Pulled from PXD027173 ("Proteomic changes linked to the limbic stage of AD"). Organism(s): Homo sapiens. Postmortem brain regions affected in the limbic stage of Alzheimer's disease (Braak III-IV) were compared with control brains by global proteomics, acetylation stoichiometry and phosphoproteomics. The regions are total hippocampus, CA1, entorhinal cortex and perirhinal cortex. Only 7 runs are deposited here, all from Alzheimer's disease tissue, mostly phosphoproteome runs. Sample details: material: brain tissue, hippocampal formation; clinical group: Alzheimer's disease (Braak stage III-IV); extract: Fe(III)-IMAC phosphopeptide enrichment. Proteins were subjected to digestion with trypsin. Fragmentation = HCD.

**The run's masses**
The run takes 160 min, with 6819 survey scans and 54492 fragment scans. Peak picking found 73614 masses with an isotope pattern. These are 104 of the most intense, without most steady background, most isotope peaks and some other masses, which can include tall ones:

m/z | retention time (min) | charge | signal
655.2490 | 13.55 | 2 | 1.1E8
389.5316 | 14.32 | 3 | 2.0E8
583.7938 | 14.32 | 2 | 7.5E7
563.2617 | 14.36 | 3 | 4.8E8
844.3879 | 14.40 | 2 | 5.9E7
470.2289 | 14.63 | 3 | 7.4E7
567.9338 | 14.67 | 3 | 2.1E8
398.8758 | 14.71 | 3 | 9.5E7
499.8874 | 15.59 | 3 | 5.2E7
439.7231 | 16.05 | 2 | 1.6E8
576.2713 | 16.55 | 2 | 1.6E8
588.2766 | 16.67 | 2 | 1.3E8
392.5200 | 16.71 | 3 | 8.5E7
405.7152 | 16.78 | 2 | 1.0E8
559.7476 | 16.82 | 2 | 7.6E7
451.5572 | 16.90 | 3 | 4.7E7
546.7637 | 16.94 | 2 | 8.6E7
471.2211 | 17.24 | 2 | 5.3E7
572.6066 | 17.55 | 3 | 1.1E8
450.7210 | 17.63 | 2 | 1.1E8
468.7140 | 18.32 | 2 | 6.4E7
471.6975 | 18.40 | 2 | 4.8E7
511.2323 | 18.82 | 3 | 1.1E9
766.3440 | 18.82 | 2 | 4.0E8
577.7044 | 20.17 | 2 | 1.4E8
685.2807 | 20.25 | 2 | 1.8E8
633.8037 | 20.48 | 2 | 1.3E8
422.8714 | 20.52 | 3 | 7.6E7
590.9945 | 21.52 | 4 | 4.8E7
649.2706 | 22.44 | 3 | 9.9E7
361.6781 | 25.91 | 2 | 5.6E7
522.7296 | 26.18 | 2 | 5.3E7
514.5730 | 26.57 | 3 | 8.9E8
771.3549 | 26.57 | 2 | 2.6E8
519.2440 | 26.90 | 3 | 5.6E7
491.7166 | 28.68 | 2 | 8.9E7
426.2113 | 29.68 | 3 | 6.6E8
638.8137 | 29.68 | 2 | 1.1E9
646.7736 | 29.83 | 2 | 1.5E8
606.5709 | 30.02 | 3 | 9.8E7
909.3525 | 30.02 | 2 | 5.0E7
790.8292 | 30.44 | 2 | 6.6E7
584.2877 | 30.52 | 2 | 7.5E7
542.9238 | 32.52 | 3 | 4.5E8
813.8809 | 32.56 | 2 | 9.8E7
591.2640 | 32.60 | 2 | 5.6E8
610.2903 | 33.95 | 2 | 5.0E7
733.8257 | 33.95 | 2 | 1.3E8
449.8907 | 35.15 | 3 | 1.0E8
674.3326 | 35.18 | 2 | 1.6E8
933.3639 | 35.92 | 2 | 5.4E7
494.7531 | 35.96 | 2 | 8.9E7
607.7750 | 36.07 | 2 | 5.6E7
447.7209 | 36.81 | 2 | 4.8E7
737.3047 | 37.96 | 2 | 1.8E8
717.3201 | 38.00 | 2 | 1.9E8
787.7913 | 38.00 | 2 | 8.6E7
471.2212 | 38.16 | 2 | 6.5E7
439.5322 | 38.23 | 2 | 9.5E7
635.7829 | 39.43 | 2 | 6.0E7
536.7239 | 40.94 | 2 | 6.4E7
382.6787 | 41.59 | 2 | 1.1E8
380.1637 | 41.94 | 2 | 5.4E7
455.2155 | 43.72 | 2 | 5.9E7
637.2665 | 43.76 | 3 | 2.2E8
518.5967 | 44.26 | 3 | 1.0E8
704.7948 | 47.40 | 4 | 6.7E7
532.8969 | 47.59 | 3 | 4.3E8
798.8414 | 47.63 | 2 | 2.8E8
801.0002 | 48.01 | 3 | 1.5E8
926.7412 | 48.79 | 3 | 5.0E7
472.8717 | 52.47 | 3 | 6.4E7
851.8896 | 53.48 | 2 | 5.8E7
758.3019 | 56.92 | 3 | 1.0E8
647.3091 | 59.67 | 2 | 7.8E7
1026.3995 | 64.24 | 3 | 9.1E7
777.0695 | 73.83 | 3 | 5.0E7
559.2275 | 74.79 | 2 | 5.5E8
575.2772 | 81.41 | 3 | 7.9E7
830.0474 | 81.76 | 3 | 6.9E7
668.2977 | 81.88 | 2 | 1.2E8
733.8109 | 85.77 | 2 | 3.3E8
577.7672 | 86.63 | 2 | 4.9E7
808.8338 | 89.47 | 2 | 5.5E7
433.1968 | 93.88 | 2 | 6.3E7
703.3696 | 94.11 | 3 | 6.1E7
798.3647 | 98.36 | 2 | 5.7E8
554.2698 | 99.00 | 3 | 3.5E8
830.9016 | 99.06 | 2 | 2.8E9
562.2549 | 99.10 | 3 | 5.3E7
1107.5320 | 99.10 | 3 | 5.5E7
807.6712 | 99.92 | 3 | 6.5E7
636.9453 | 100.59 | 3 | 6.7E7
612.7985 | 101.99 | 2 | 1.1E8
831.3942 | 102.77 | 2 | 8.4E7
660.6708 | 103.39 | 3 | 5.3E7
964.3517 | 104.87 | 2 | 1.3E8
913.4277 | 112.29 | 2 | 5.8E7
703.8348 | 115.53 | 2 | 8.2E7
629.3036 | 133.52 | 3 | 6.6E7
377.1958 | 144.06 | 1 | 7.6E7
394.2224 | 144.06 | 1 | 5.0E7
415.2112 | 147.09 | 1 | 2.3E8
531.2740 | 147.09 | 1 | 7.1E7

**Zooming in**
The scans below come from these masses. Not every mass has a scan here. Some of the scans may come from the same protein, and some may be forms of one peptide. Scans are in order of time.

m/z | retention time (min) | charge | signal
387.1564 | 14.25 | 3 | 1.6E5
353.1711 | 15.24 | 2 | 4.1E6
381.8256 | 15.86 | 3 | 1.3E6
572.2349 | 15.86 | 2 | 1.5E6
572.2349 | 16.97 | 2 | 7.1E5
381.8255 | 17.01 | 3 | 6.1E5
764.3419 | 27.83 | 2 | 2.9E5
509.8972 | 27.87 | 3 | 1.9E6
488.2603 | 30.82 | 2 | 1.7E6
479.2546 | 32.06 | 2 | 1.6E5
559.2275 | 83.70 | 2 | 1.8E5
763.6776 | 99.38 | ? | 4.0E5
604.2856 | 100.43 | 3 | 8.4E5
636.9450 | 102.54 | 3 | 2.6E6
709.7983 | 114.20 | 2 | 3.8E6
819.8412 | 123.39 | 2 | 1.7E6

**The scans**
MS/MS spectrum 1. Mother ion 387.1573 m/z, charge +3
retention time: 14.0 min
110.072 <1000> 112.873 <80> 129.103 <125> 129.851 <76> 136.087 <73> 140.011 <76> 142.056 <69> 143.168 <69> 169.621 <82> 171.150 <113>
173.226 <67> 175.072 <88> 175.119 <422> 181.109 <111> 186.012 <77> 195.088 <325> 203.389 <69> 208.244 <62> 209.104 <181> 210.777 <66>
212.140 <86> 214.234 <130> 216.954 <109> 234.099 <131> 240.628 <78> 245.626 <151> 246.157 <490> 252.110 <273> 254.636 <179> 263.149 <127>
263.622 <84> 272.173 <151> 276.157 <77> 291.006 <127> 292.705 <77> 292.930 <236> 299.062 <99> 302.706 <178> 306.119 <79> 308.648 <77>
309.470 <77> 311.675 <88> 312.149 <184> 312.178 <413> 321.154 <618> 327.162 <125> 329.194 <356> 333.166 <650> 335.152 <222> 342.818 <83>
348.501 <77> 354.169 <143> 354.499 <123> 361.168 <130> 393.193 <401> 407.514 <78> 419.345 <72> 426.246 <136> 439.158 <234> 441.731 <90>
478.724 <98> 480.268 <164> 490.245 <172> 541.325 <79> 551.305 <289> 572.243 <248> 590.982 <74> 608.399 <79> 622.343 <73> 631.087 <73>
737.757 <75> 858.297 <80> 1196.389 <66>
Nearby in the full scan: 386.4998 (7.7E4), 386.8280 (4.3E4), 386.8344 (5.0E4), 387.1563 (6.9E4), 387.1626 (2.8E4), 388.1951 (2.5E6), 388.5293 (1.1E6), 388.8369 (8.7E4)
Annotated peaks: y1 at 175.119, y2 at 246.157, y3 at 393.193, y4 at 490.245, y4++ at 245.626, y3-CH4SO at 329.194, y4-CH4SO at 426.246, y6-H3PO4++ at 308.648, b6-H3PO4 at 572.243, b7-H3PO4++ at 335.152, a2 at 175.072, p-H3PO4+++ at 354.499
Suggested sequence: DSRSGS(ph)PM(ox)AR
ID confidence: 75%
Could also be: DSRS(ph)GSPM(ox)AR (10%); DS(ph)RSGSPM(ox)AR (10%)
Source protein: Myelin basic protein (MBP, P02686)

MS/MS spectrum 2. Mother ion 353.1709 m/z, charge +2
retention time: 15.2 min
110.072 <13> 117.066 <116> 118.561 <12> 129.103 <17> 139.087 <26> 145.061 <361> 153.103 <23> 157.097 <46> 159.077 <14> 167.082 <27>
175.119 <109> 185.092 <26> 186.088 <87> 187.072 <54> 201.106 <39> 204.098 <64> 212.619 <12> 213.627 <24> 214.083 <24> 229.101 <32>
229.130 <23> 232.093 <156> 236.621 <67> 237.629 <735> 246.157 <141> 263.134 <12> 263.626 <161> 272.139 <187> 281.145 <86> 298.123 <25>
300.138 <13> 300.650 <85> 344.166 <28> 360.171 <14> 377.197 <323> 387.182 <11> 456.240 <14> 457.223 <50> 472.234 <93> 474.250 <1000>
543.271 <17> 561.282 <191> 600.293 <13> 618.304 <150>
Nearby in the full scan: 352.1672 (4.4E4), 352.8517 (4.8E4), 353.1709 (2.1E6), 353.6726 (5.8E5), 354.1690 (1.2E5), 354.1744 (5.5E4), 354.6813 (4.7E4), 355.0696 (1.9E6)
Annotated peaks: y1 at 175.119, y2 at 246.157, y3 at 377.197, y4 at 474.250, y4++ at 237.629, y5 at 561.282, y5++ at 281.145, y6 at 618.304, b2 at 145.061, b3 at 232.093, y2-NH3 at 229.130, y3-NH3 at 360.171, y4-H2O at 456.240, y4-NH3 at 457.223, y5-H2O at 543.271, y5-H2O++ at 272.139, y6-H2O at 600.293, y6-H2O++ at 300.650, b3-H2O at 214.083, a2 at 117.066, a3 at 204.098, p-H2O++ at 344.166, internal SP-CO at 157.097, internal SP-H2O at 167.082, internal SP at 185.092, internal PM-CO at 201.106, internal PM at 229.101, internal PMA at 300.138
Suggested sequence: SGSPMAR
ID confidence: 99%
Source protein: Myelin basic protein (MBP, P02686)

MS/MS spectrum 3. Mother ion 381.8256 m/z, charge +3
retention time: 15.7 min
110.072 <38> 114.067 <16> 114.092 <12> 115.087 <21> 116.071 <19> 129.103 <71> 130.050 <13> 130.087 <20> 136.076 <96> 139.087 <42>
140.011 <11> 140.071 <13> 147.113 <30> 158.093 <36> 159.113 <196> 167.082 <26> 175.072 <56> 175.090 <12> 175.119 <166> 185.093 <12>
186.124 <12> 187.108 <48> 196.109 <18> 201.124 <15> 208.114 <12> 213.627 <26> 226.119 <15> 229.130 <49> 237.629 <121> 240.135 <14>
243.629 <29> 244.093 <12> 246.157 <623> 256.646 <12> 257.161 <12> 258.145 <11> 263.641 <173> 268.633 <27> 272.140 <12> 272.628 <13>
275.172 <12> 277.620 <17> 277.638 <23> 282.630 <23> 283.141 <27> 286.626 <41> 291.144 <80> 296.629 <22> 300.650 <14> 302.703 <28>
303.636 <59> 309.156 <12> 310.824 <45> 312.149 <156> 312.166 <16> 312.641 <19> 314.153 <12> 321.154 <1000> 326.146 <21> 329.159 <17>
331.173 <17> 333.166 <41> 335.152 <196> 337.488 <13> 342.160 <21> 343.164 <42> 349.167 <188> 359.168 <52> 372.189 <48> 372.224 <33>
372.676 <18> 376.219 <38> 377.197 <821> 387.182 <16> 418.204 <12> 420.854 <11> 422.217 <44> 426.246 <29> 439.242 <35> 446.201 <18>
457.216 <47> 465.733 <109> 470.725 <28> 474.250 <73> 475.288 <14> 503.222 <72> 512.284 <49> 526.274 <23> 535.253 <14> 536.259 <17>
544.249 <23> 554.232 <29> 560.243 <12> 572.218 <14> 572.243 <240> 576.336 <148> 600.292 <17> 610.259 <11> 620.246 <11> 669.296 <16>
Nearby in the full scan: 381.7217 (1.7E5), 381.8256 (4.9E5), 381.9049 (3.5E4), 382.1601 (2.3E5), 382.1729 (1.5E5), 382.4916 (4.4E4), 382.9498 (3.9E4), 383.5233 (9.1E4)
Relative to scan 2, this peptide measures about 438.13 Da heavier. Shared peaks include scan 2's y1, y2, y3, y4 and y4++.
Annotated peaks: y1 at 175.119, y2 at 246.157, y3 at 377.197, y4 at 474.250, y4++ at 237.629, b3 at 359.168, b4 at 446.201, b5 at 503.222, y1-NH3 at 158.093, y2-NH3 at 229.130, y5-H3PO4++ at 272.140, y6-H3PO4 at 600.292, y6-H3PO4++ at 300.650, y8-H3PO4++ at 422.217, y9-H3PO4++ at 465.733, b6-H3PO4 at 572.243, b6-H3PO4++ at 286.626, b7-H3PO4 at 669.296, b7-H3PO4++ at 335.152, a2 at 175.072, a3 at 331.173, a4 at 418.204, p-H3PO4+++ at 349.167
Suggested sequence: DSRSGS(ph)PMAR
ID confidence: 99%
Source protein: Myelin basic protein (MBP, P02686)

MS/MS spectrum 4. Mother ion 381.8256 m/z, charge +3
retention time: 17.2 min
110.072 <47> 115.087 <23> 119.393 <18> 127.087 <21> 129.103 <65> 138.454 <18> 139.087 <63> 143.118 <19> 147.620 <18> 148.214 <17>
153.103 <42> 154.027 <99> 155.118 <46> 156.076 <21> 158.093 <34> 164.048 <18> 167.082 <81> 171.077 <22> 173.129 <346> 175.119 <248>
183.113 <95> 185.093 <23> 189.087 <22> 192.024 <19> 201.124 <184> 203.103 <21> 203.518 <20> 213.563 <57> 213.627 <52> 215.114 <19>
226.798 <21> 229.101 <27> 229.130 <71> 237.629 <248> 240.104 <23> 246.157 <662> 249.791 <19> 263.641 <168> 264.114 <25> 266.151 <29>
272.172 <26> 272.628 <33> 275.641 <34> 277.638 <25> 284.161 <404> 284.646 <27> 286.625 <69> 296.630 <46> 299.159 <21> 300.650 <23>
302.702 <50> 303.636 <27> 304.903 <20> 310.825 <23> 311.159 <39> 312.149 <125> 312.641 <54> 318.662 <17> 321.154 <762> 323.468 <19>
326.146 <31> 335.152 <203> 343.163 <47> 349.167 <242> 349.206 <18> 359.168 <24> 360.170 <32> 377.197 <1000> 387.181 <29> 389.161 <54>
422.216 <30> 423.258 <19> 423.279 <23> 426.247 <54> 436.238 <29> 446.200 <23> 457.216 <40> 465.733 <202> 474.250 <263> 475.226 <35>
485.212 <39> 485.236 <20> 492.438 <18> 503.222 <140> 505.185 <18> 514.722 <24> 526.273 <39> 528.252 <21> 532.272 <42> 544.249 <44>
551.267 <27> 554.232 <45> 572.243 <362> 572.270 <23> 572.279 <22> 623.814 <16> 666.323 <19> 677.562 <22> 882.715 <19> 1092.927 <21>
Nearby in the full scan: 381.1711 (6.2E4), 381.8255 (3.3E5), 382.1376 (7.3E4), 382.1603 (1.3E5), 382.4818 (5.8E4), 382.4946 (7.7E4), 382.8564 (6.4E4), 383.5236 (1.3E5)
Same precursor as scan 3. Shared peaks include scan 3's b3, b4, b5, y1, y2, y3, y4 and y4++.
Annotated peaks: y1 at 175.119, y2 at 246.157, y3 at 377.197, y4 at 474.250, y4++ at 237.629, y9++ at 514.722, b3 at 359.168, b4 at 446.200, b5 at 503.222, y1-NH3 at 158.093, y2-NH3 at 229.130, y3-NH3 at 360.170, y6-H3PO4++ at 300.650, y8-H3PO4++ at 422.216, y9-H3PO4++ at 465.733, b5-H2O at 485.212, b6-H3PO4 at 572.243, b6-H3PO4++ at 286.625, b7-H3PO4++ at 335.152, a5 at 475.226, p-H3PO4+++ at 349.167, internal PM at 229.101
Suggested sequence: DSRSGS(ph)PMAR
ID confidence: 99%
Source protein: Myelin basic protein (MBP, P02686)

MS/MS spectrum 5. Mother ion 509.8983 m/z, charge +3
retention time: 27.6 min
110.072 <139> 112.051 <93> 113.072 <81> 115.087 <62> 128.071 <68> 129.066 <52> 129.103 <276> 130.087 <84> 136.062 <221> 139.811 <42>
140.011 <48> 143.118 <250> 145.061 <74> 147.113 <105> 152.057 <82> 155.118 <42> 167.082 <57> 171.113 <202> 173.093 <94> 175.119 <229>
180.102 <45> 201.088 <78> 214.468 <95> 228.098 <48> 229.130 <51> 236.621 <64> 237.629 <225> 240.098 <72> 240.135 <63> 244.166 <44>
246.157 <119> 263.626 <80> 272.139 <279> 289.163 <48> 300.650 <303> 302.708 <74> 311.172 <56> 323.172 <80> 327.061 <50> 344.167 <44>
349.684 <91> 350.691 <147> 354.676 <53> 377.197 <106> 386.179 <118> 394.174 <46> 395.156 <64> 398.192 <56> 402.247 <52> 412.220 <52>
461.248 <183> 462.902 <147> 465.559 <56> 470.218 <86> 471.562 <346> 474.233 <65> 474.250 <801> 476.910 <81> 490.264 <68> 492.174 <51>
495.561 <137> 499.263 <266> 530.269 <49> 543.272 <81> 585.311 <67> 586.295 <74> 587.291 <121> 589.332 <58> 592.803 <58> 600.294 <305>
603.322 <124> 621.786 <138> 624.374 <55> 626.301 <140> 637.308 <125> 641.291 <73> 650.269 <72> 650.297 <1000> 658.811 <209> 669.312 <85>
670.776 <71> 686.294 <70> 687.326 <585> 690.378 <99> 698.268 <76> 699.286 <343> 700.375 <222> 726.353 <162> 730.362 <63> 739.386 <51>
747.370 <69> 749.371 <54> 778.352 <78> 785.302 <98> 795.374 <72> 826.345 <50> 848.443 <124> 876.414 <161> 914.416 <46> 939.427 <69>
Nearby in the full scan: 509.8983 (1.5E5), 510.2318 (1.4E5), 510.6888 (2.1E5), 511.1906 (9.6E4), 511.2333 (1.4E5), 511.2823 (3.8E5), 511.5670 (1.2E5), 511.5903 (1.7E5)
Annotated peaks: y1 at 175.119, y2 at 246.157, y3 at 377.197, y4 at 474.250, y4++ at 237.629, y6 at 698.268, y7 at 785.302, b2 at 171.113, b5 at 499.263, b6 at 586.295, y2-NH3 at 229.130, y5-H3PO4 at 543.272, y5-H3PO4++ at 272.139, y6-H3PO4 at 600.294, y6-H3PO4++ at 300.650, y7-H3PO4 at 687.326, y7-H3PO4++ at 344.167, a2 at 143.118, p-H3PO4+++ at 476.910, internal SG at 145.061, internal GGRD at 386.179
Suggested sequence: LGGRDSRSGS(ph)PMAR at M+1
ID confidence: 90%
Source protein: Myelin basic protein (MBP, P02686)

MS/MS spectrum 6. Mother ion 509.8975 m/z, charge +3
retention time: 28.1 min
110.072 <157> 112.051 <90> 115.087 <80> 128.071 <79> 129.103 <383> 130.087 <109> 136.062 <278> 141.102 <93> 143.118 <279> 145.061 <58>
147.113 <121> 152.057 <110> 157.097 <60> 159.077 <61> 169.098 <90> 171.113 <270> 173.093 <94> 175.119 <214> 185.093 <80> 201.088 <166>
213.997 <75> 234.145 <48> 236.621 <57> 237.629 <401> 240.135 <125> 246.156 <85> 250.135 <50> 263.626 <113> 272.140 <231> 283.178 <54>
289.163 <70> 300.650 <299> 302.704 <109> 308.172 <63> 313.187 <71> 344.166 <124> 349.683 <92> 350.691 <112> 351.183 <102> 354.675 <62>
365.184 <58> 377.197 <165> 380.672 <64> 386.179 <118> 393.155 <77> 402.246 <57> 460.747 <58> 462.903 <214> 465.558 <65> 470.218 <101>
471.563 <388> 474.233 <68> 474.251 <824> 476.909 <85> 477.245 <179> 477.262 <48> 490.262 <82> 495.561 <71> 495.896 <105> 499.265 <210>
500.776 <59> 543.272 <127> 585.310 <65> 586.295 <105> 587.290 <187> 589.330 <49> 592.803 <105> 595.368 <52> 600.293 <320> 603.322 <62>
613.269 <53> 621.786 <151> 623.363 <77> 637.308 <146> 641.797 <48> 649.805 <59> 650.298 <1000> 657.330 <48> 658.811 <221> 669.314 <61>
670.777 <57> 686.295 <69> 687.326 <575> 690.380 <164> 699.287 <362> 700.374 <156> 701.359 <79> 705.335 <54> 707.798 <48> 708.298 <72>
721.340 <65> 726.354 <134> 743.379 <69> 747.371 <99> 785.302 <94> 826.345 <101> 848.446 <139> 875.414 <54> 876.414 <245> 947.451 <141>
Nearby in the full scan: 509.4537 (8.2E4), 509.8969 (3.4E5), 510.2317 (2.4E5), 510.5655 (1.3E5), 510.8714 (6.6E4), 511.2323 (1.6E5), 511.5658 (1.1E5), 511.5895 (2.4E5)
Annotated peaks: y1 at 175.119, y2 at 246.156, y3 at 377.197, y4 at 474.251, y4++ at 237.629, y7 at 785.302, y7++ at 393.155, b2 at 171.113, b5 at 499.265, b5++ at 250.135, b6 at 586.295, y5-H3PO4 at 543.272, y5-H3PO4++ at 272.140, y6-H3PO4 at 600.293, y6-H3PO4++ at 300.650, y7-H3PO4 at 687.326, y7-H3PO4++ at 344.166, a2 at 143.118, p-H3PO4+++ at 476.909, internal GGRD at 386.179, p-H3PO4+++ M+1 at 477.245
Suggested sequence: LGGRDSRSGS(ph)PMAR at M+1
ID confidence: 75%
Source protein: Myelin basic protein (MBP, P02686), if the peptide is right

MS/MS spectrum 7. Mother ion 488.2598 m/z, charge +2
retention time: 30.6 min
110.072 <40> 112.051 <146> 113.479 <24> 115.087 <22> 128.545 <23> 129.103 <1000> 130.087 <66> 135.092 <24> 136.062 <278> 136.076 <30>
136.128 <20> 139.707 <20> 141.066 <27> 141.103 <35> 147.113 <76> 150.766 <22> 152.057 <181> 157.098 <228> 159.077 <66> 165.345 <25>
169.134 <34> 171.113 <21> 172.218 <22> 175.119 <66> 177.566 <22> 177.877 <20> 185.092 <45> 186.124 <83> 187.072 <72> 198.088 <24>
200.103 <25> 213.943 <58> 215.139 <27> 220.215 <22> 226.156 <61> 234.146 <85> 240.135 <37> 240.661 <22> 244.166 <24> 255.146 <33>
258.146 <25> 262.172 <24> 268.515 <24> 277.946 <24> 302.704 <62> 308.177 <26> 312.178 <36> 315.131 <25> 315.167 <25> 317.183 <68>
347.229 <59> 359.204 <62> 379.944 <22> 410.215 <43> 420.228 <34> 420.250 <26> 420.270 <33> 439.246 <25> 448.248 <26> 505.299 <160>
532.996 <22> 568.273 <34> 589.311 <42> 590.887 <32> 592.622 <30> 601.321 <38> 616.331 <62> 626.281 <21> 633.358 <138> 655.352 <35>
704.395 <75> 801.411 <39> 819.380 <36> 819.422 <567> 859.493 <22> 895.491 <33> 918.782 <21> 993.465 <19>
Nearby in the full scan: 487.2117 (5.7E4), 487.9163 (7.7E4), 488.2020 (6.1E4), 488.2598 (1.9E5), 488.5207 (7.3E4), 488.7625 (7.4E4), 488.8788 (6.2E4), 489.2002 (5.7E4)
Annotated peaks: y1 at 147.113, y2 at 234.146, y3 at 347.229, y5 at 505.299, y6 at 633.358, y6++ at 317.183, y7 at 704.395, y8 at 819.422, y8++ at 410.215, b2 at 157.098, y1-NH3 at 130.087, y6-NH3 at 616.331, y6-H2O++ at 308.177, y8-H2O at 801.411, a2 at 129.103, internal GT-H2O at 141.066, internal GT at 159.077, internal DA at 187.072, internal AQ at 200.103, internal TL at 215.139, internal DAQ at 315.131
Suggested sequence: GVDAQGTLSK
ID confidence: 99%
Source protein: Myelin basic protein (MBP, P02686)

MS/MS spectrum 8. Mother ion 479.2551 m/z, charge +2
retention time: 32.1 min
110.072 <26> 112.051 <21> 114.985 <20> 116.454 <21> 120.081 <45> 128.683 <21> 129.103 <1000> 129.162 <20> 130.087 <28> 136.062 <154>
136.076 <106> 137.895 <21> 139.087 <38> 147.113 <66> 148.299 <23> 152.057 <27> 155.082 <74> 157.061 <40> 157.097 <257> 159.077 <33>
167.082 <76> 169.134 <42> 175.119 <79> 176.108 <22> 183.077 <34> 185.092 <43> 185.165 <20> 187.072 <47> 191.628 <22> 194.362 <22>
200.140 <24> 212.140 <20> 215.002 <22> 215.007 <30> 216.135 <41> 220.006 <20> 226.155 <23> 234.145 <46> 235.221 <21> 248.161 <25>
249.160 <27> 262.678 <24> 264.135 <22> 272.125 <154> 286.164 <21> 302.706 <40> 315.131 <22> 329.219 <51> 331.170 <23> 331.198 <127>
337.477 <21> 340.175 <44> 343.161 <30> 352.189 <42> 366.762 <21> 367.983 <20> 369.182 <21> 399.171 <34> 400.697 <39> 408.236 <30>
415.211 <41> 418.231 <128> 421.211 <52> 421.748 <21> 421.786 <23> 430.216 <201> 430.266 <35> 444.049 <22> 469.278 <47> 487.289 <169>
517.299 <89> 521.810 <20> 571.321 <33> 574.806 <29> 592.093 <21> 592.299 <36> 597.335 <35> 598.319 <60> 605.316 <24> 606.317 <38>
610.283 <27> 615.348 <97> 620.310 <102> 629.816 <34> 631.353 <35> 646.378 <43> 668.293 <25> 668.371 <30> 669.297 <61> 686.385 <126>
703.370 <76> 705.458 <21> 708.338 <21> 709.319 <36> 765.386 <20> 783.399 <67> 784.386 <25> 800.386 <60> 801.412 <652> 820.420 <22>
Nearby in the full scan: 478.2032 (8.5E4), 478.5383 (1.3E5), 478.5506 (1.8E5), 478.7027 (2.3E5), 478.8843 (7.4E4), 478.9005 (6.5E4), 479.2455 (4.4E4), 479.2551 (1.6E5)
Relative to scan 7, the neutral mass is about 18.01 Da lighter. The peaks in common include that scan's b2 and y1. Moved by the same mass: that scan's y2 to 216.135, y3 to 329.219, y5 to 487.289, y6 to 615.348, y7 to 686.385.
Annotated peaks: y1 at 147.113, y2 at 216.135, y3 at 329.219, y4 at 430.266, y5 at 487.289, y6 at 615.348, y7 at 686.385, y8 at 801.412, b2 at 157.097, b3 at 272.125, b4 at 343.161, y1-NH3 at 130.087, y5-H2O at 469.278, y6-H2O at 597.335, y6-NH3 at 598.319, y7-H2O at 668.371, y8-H2O at 783.399, y8-NH3 at 784.386, b2-H2O at 139.087, a2 at 129.103, internal GT at 159.077, internal DA at 187.072, internal DAQ at 315.131
Suggested sequence: GVDAQGTLS(-h2o)K
ID confidence: 55%
Could also be: GVDAQGT(-h2o)LSK (25%)
Source protein: Myelin basic protein (MBP, P02686), if the peptide is right

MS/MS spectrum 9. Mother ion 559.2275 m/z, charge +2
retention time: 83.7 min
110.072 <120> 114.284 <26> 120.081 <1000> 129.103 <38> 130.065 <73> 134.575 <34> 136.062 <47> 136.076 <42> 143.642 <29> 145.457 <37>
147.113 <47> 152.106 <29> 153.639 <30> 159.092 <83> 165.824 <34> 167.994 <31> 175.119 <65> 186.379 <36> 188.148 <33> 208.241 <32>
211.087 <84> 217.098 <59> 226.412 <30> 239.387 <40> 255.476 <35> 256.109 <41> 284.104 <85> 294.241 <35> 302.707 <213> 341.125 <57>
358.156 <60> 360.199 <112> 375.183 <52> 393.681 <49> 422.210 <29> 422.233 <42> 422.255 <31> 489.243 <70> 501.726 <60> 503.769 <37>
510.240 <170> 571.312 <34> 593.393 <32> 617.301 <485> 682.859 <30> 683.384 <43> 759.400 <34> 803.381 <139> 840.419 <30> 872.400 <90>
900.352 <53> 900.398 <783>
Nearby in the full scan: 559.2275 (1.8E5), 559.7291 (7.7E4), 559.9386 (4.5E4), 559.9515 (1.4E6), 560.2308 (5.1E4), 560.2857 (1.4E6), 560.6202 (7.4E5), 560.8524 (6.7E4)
Annotated peaks: y1 at 175.119, y3 at 360.199, y4 at 489.243, y6 at 617.301, y7 at 803.381, y7-NH3++ at 393.681, y8-H3PO4 at 872.400, b2-H3PO4 at 217.098, p-H3PO4++ at 510.240, imm F at 120.081, imm W at 159.092
Suggested sequence: FS(ph)WGAEGQR
ID confidence: 99%
Source protein: Myelin basic protein (MBP, P02686)

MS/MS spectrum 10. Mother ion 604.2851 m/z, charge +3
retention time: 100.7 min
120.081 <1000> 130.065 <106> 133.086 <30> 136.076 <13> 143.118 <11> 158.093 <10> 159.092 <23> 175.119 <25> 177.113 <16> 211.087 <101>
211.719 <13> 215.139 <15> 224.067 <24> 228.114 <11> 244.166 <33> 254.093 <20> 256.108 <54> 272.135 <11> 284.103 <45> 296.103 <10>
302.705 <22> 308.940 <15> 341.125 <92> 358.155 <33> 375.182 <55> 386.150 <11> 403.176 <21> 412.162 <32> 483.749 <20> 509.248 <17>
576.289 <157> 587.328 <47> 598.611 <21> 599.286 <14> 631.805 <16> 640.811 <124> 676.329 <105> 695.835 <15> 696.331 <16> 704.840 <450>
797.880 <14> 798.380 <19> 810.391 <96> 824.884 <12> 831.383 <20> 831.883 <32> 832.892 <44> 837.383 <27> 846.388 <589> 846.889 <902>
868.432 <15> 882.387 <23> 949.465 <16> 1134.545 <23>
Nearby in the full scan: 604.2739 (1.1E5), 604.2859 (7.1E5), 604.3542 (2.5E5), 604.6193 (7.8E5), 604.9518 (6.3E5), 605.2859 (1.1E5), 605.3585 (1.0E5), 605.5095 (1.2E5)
Annotated peaks: y1 at 175.119, y5 at 509.248, y8 at 810.391, y9++ at 483.749, y11++ at 576.289, y12++ at 640.811, y13++ at 676.329, y14++ at 704.840, y15++ at 797.880, b3 at 403.176, y1-NH3 at 158.093, y3-NH3 at 272.135, y9-NH3 at 949.465, y11-NH3 at 1134.545, y12-H2O++ at 631.805, y14-H2O++ at 695.835, y14-NH3++ at 696.331, a3 at 375.182, p-NH3+++ at 598.611, internal S(-h2o)W-CO at 228.114, internal S(-h2o)W at 256.108, imm F at 120.081, imm Y at 136.076, imm W at 159.092, y15++ M+1 at 798.380
Suggested sequence: FS(-h2o)WGAEGQRPGFGYGGR
ID confidence: 85%
Source protein: Myelin basic protein (MBP, P02686)

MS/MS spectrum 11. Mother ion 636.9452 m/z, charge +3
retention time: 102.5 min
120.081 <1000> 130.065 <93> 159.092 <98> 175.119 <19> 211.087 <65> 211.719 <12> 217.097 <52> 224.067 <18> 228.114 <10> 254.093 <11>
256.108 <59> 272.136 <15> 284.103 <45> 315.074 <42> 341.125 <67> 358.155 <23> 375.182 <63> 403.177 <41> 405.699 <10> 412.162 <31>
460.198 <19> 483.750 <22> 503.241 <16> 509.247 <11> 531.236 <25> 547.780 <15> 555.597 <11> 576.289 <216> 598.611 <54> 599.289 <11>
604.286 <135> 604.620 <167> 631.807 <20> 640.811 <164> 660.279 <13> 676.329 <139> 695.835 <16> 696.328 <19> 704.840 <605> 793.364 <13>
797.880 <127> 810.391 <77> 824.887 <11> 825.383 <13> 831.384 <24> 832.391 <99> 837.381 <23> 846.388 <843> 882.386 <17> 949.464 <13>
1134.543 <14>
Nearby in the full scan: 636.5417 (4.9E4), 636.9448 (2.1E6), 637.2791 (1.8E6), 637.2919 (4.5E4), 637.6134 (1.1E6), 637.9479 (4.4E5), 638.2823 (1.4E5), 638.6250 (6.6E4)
Compared with scan 10, the neutral mass is about 97.98 Da heavier. The peaks in common include that scan's y5, y8, y9++, y11++, y12++, y13++, y14++ and y15++.
Annotated peaks: y1 at 175.119, y5 at 509.247, y8 at 810.391, y8++ at 405.699, y9++ at 483.750, y10++ at 547.780, y11++ at 576.289, y12++ at 640.811, y13++ at 676.329, y14++ at 704.840, y15++ at 797.880, b2 at 315.074, y3-NH3 at 272.136, y8-NH3 at 793.364, y9-NH3 at 949.464, y11-NH3 at 1134.543, y12-H2O++ at 631.807, y14-H2O++ at 695.835, y14-NH3++ at 696.328, y16-H3PO4++ at 832.391, b2-H3PO4 at 217.097, b3-H3PO4 at 403.177, b4-H3PO4 at 460.198, b5-H3PO4 at 531.236, b6-H3PO4 at 660.279, p-H3PO4+++ at 604.286, imm F at 120.081, imm W at 159.092, p-H3PO4+++ M+1 at 604.620
Suggested sequence: FS(ph)WGAEGQRPGFGYGGR
ID confidence: 99%
Source protein: Myelin basic protein (MBP, P02686)

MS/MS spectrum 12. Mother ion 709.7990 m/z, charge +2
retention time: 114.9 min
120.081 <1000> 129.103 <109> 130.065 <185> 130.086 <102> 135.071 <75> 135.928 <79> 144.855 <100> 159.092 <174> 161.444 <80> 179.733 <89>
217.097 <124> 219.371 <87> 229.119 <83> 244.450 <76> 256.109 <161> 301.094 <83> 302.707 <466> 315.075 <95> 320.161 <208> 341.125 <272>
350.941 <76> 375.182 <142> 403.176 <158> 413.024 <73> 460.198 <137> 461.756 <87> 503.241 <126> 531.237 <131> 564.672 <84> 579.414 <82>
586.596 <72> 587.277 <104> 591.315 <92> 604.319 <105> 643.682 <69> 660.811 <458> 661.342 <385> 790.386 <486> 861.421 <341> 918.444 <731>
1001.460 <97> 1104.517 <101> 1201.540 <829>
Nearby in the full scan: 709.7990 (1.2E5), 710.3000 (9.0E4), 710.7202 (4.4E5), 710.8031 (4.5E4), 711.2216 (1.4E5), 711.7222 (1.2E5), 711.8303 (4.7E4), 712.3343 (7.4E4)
Compared with scan 9, this peptide measures about 301.14 Da heavier. Shifted by that mass: scan 9's y3 to 661.342 (y6 here), y4 to 790.386 (y7 here), y6 to 918.444 (y9 here), y7 to 1104.517 (y10 here).
Annotated peaks: y3 at 320.161, y5 at 604.319, y6 at 661.342, y7 at 790.386, y8 at 861.421, y9 at 918.444, y10 at 1104.517, b2 at 315.075, y11-H3PO4++ at 587.277, b2-H3PO4 at 217.097, b3-H3PO4 at 403.176, b4-H3PO4 at 460.198, b5-H3PO4 at 531.237, b9-H3PO4 at 1001.460, p-H3PO4++ at 660.811, imm F at 120.081, imm W at 159.092
Suggested sequence: FS(ph)WGAEGQRPGF
ID confidence: 99%
Source protein: Myelin basic protein (MBP, P02686)

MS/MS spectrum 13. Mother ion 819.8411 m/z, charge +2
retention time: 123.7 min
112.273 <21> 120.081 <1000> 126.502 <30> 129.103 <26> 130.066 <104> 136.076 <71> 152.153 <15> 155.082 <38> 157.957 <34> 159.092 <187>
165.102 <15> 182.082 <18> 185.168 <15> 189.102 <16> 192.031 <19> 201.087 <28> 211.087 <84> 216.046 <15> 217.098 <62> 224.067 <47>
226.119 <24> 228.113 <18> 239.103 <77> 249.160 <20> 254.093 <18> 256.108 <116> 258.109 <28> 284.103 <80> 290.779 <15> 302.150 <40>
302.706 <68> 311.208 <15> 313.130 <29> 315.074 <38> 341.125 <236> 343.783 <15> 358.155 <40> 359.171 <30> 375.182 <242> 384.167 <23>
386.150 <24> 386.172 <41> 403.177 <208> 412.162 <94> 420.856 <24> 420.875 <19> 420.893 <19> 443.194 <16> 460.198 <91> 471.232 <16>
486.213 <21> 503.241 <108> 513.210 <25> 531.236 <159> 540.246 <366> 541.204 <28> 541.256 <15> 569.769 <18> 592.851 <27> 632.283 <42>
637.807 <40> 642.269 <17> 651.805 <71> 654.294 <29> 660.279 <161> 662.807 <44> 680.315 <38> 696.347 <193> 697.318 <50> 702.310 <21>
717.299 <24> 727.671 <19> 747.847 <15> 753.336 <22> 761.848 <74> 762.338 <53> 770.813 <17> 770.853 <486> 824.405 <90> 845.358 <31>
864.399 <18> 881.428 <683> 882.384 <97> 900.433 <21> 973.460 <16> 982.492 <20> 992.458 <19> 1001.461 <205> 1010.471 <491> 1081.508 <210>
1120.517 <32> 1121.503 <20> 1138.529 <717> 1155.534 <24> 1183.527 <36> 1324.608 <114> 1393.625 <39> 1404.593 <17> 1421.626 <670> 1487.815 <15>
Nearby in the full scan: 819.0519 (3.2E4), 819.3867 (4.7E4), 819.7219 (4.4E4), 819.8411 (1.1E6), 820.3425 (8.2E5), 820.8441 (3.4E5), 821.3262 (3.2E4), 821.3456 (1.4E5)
Compared with scan 12, this peptide measures about 220.08 Da heavier. Recurring here: that scan's b2. Shifted by that mass: that scan's y3 to 540.246 (y5 here), y5 to 824.405 (y7 here), y6 to 881.428 (y8 here), y7 to 1010.471 (y9 here), y8 to 1081.508 (y10 here).
Annotated peaks: y1 at 182.082, y2 at 239.103, y3 at 386.172, y4 at 443.194, y5 at 540.246, y6 at 696.347, y7 at 824.405, y8 at 881.428, y9 at 1010.471, y10 at 1081.508, y10++ at 541.256, y11 at 1138.529, y11++ at 569.769, y12 at 1324.608, y12++ at 662.807, b2 at 315.074, y8-NH3 at 864.399, y9-H2O at 992.458, y11-H2O at 1120.517, y11-NH3 at 1121.503, y12-NH3++ at 654.294, y13-H3PO4 at 1393.625, y13-H3PO4++ at 697.318, b2-H3PO4 at 217.098, b3-H3PO4 at 403.177, b4-H3PO4 at 460.198, b5-H3PO4 at 531.236, b6-H3PO4 at 660.279, b7-H3PO4 at 717.299, b8-H3PO4 at 845.358, b9-H3PO4 at 1001.461, b11-H3PO4 at 1155.534, b12-H3PO4++ at 651.805, b13-H3PO4++ at 680.315, p-H3PO4++ at 770.853, internal PG at 155.082, internal AE at 201.087, internal GAE at 258.109, internal PGF at 302.150, internal PGFG at 359.171, internal EGQR at 471.232, imm F at 120.081, imm Y at 136.076, imm W at 159.092
Suggested sequence: FS(ph)WGAEGQRPGFGY
ID confidence: 99%
Source protein: Myelin basic protein (MBP, P02686)

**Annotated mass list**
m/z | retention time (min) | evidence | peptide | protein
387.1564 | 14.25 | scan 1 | DSRSGS(ph)PM(ox)AR (site uncertain) | MBP
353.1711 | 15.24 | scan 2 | SGSPMAR | MBP
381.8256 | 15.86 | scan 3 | DSRSGS(ph)PMAR | MBP
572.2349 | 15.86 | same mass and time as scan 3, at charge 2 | DSRSGS(ph)PMAR | MBP
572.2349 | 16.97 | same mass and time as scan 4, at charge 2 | DSRSGS(ph)PMAR | MBP
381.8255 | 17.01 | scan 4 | DSRSGS(ph)PMAR | MBP
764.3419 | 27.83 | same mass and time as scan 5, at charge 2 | LGGRDSRSGS(ph)PMAR at M+1 | MBP
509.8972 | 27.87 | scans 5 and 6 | LGGRDSRSGS(ph)PMAR at M+1 | MBP
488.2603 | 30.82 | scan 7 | GVDAQGTLSK | MBP
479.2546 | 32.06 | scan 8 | GVDAQGTLS(-h2o)K (uncertain) | MBP, if the peptide is right
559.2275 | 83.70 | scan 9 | FS(ph)WGAEGQR | MBP
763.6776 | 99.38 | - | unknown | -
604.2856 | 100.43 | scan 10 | FS(-h2o)WGAEGQRPGFGYGGR | MBP
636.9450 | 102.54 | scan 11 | FS(ph)WGAEGQRPGFGYGGR | MBP
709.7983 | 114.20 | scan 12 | FS(ph)WGAEGQRPGF | MBP
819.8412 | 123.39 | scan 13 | FS(ph)WGAEGQRPGFGY | MBP

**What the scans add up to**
- Scans 1, 2, 3, 4, 5, 7, 9, 10, 11, 12 and 13: 8 peptides of Myelin basic protein (MBP, P02686). These scans cover residues 248-264, 277-286 and 290-303 of its 304 residues. Scans 6 and 8 may belong here too.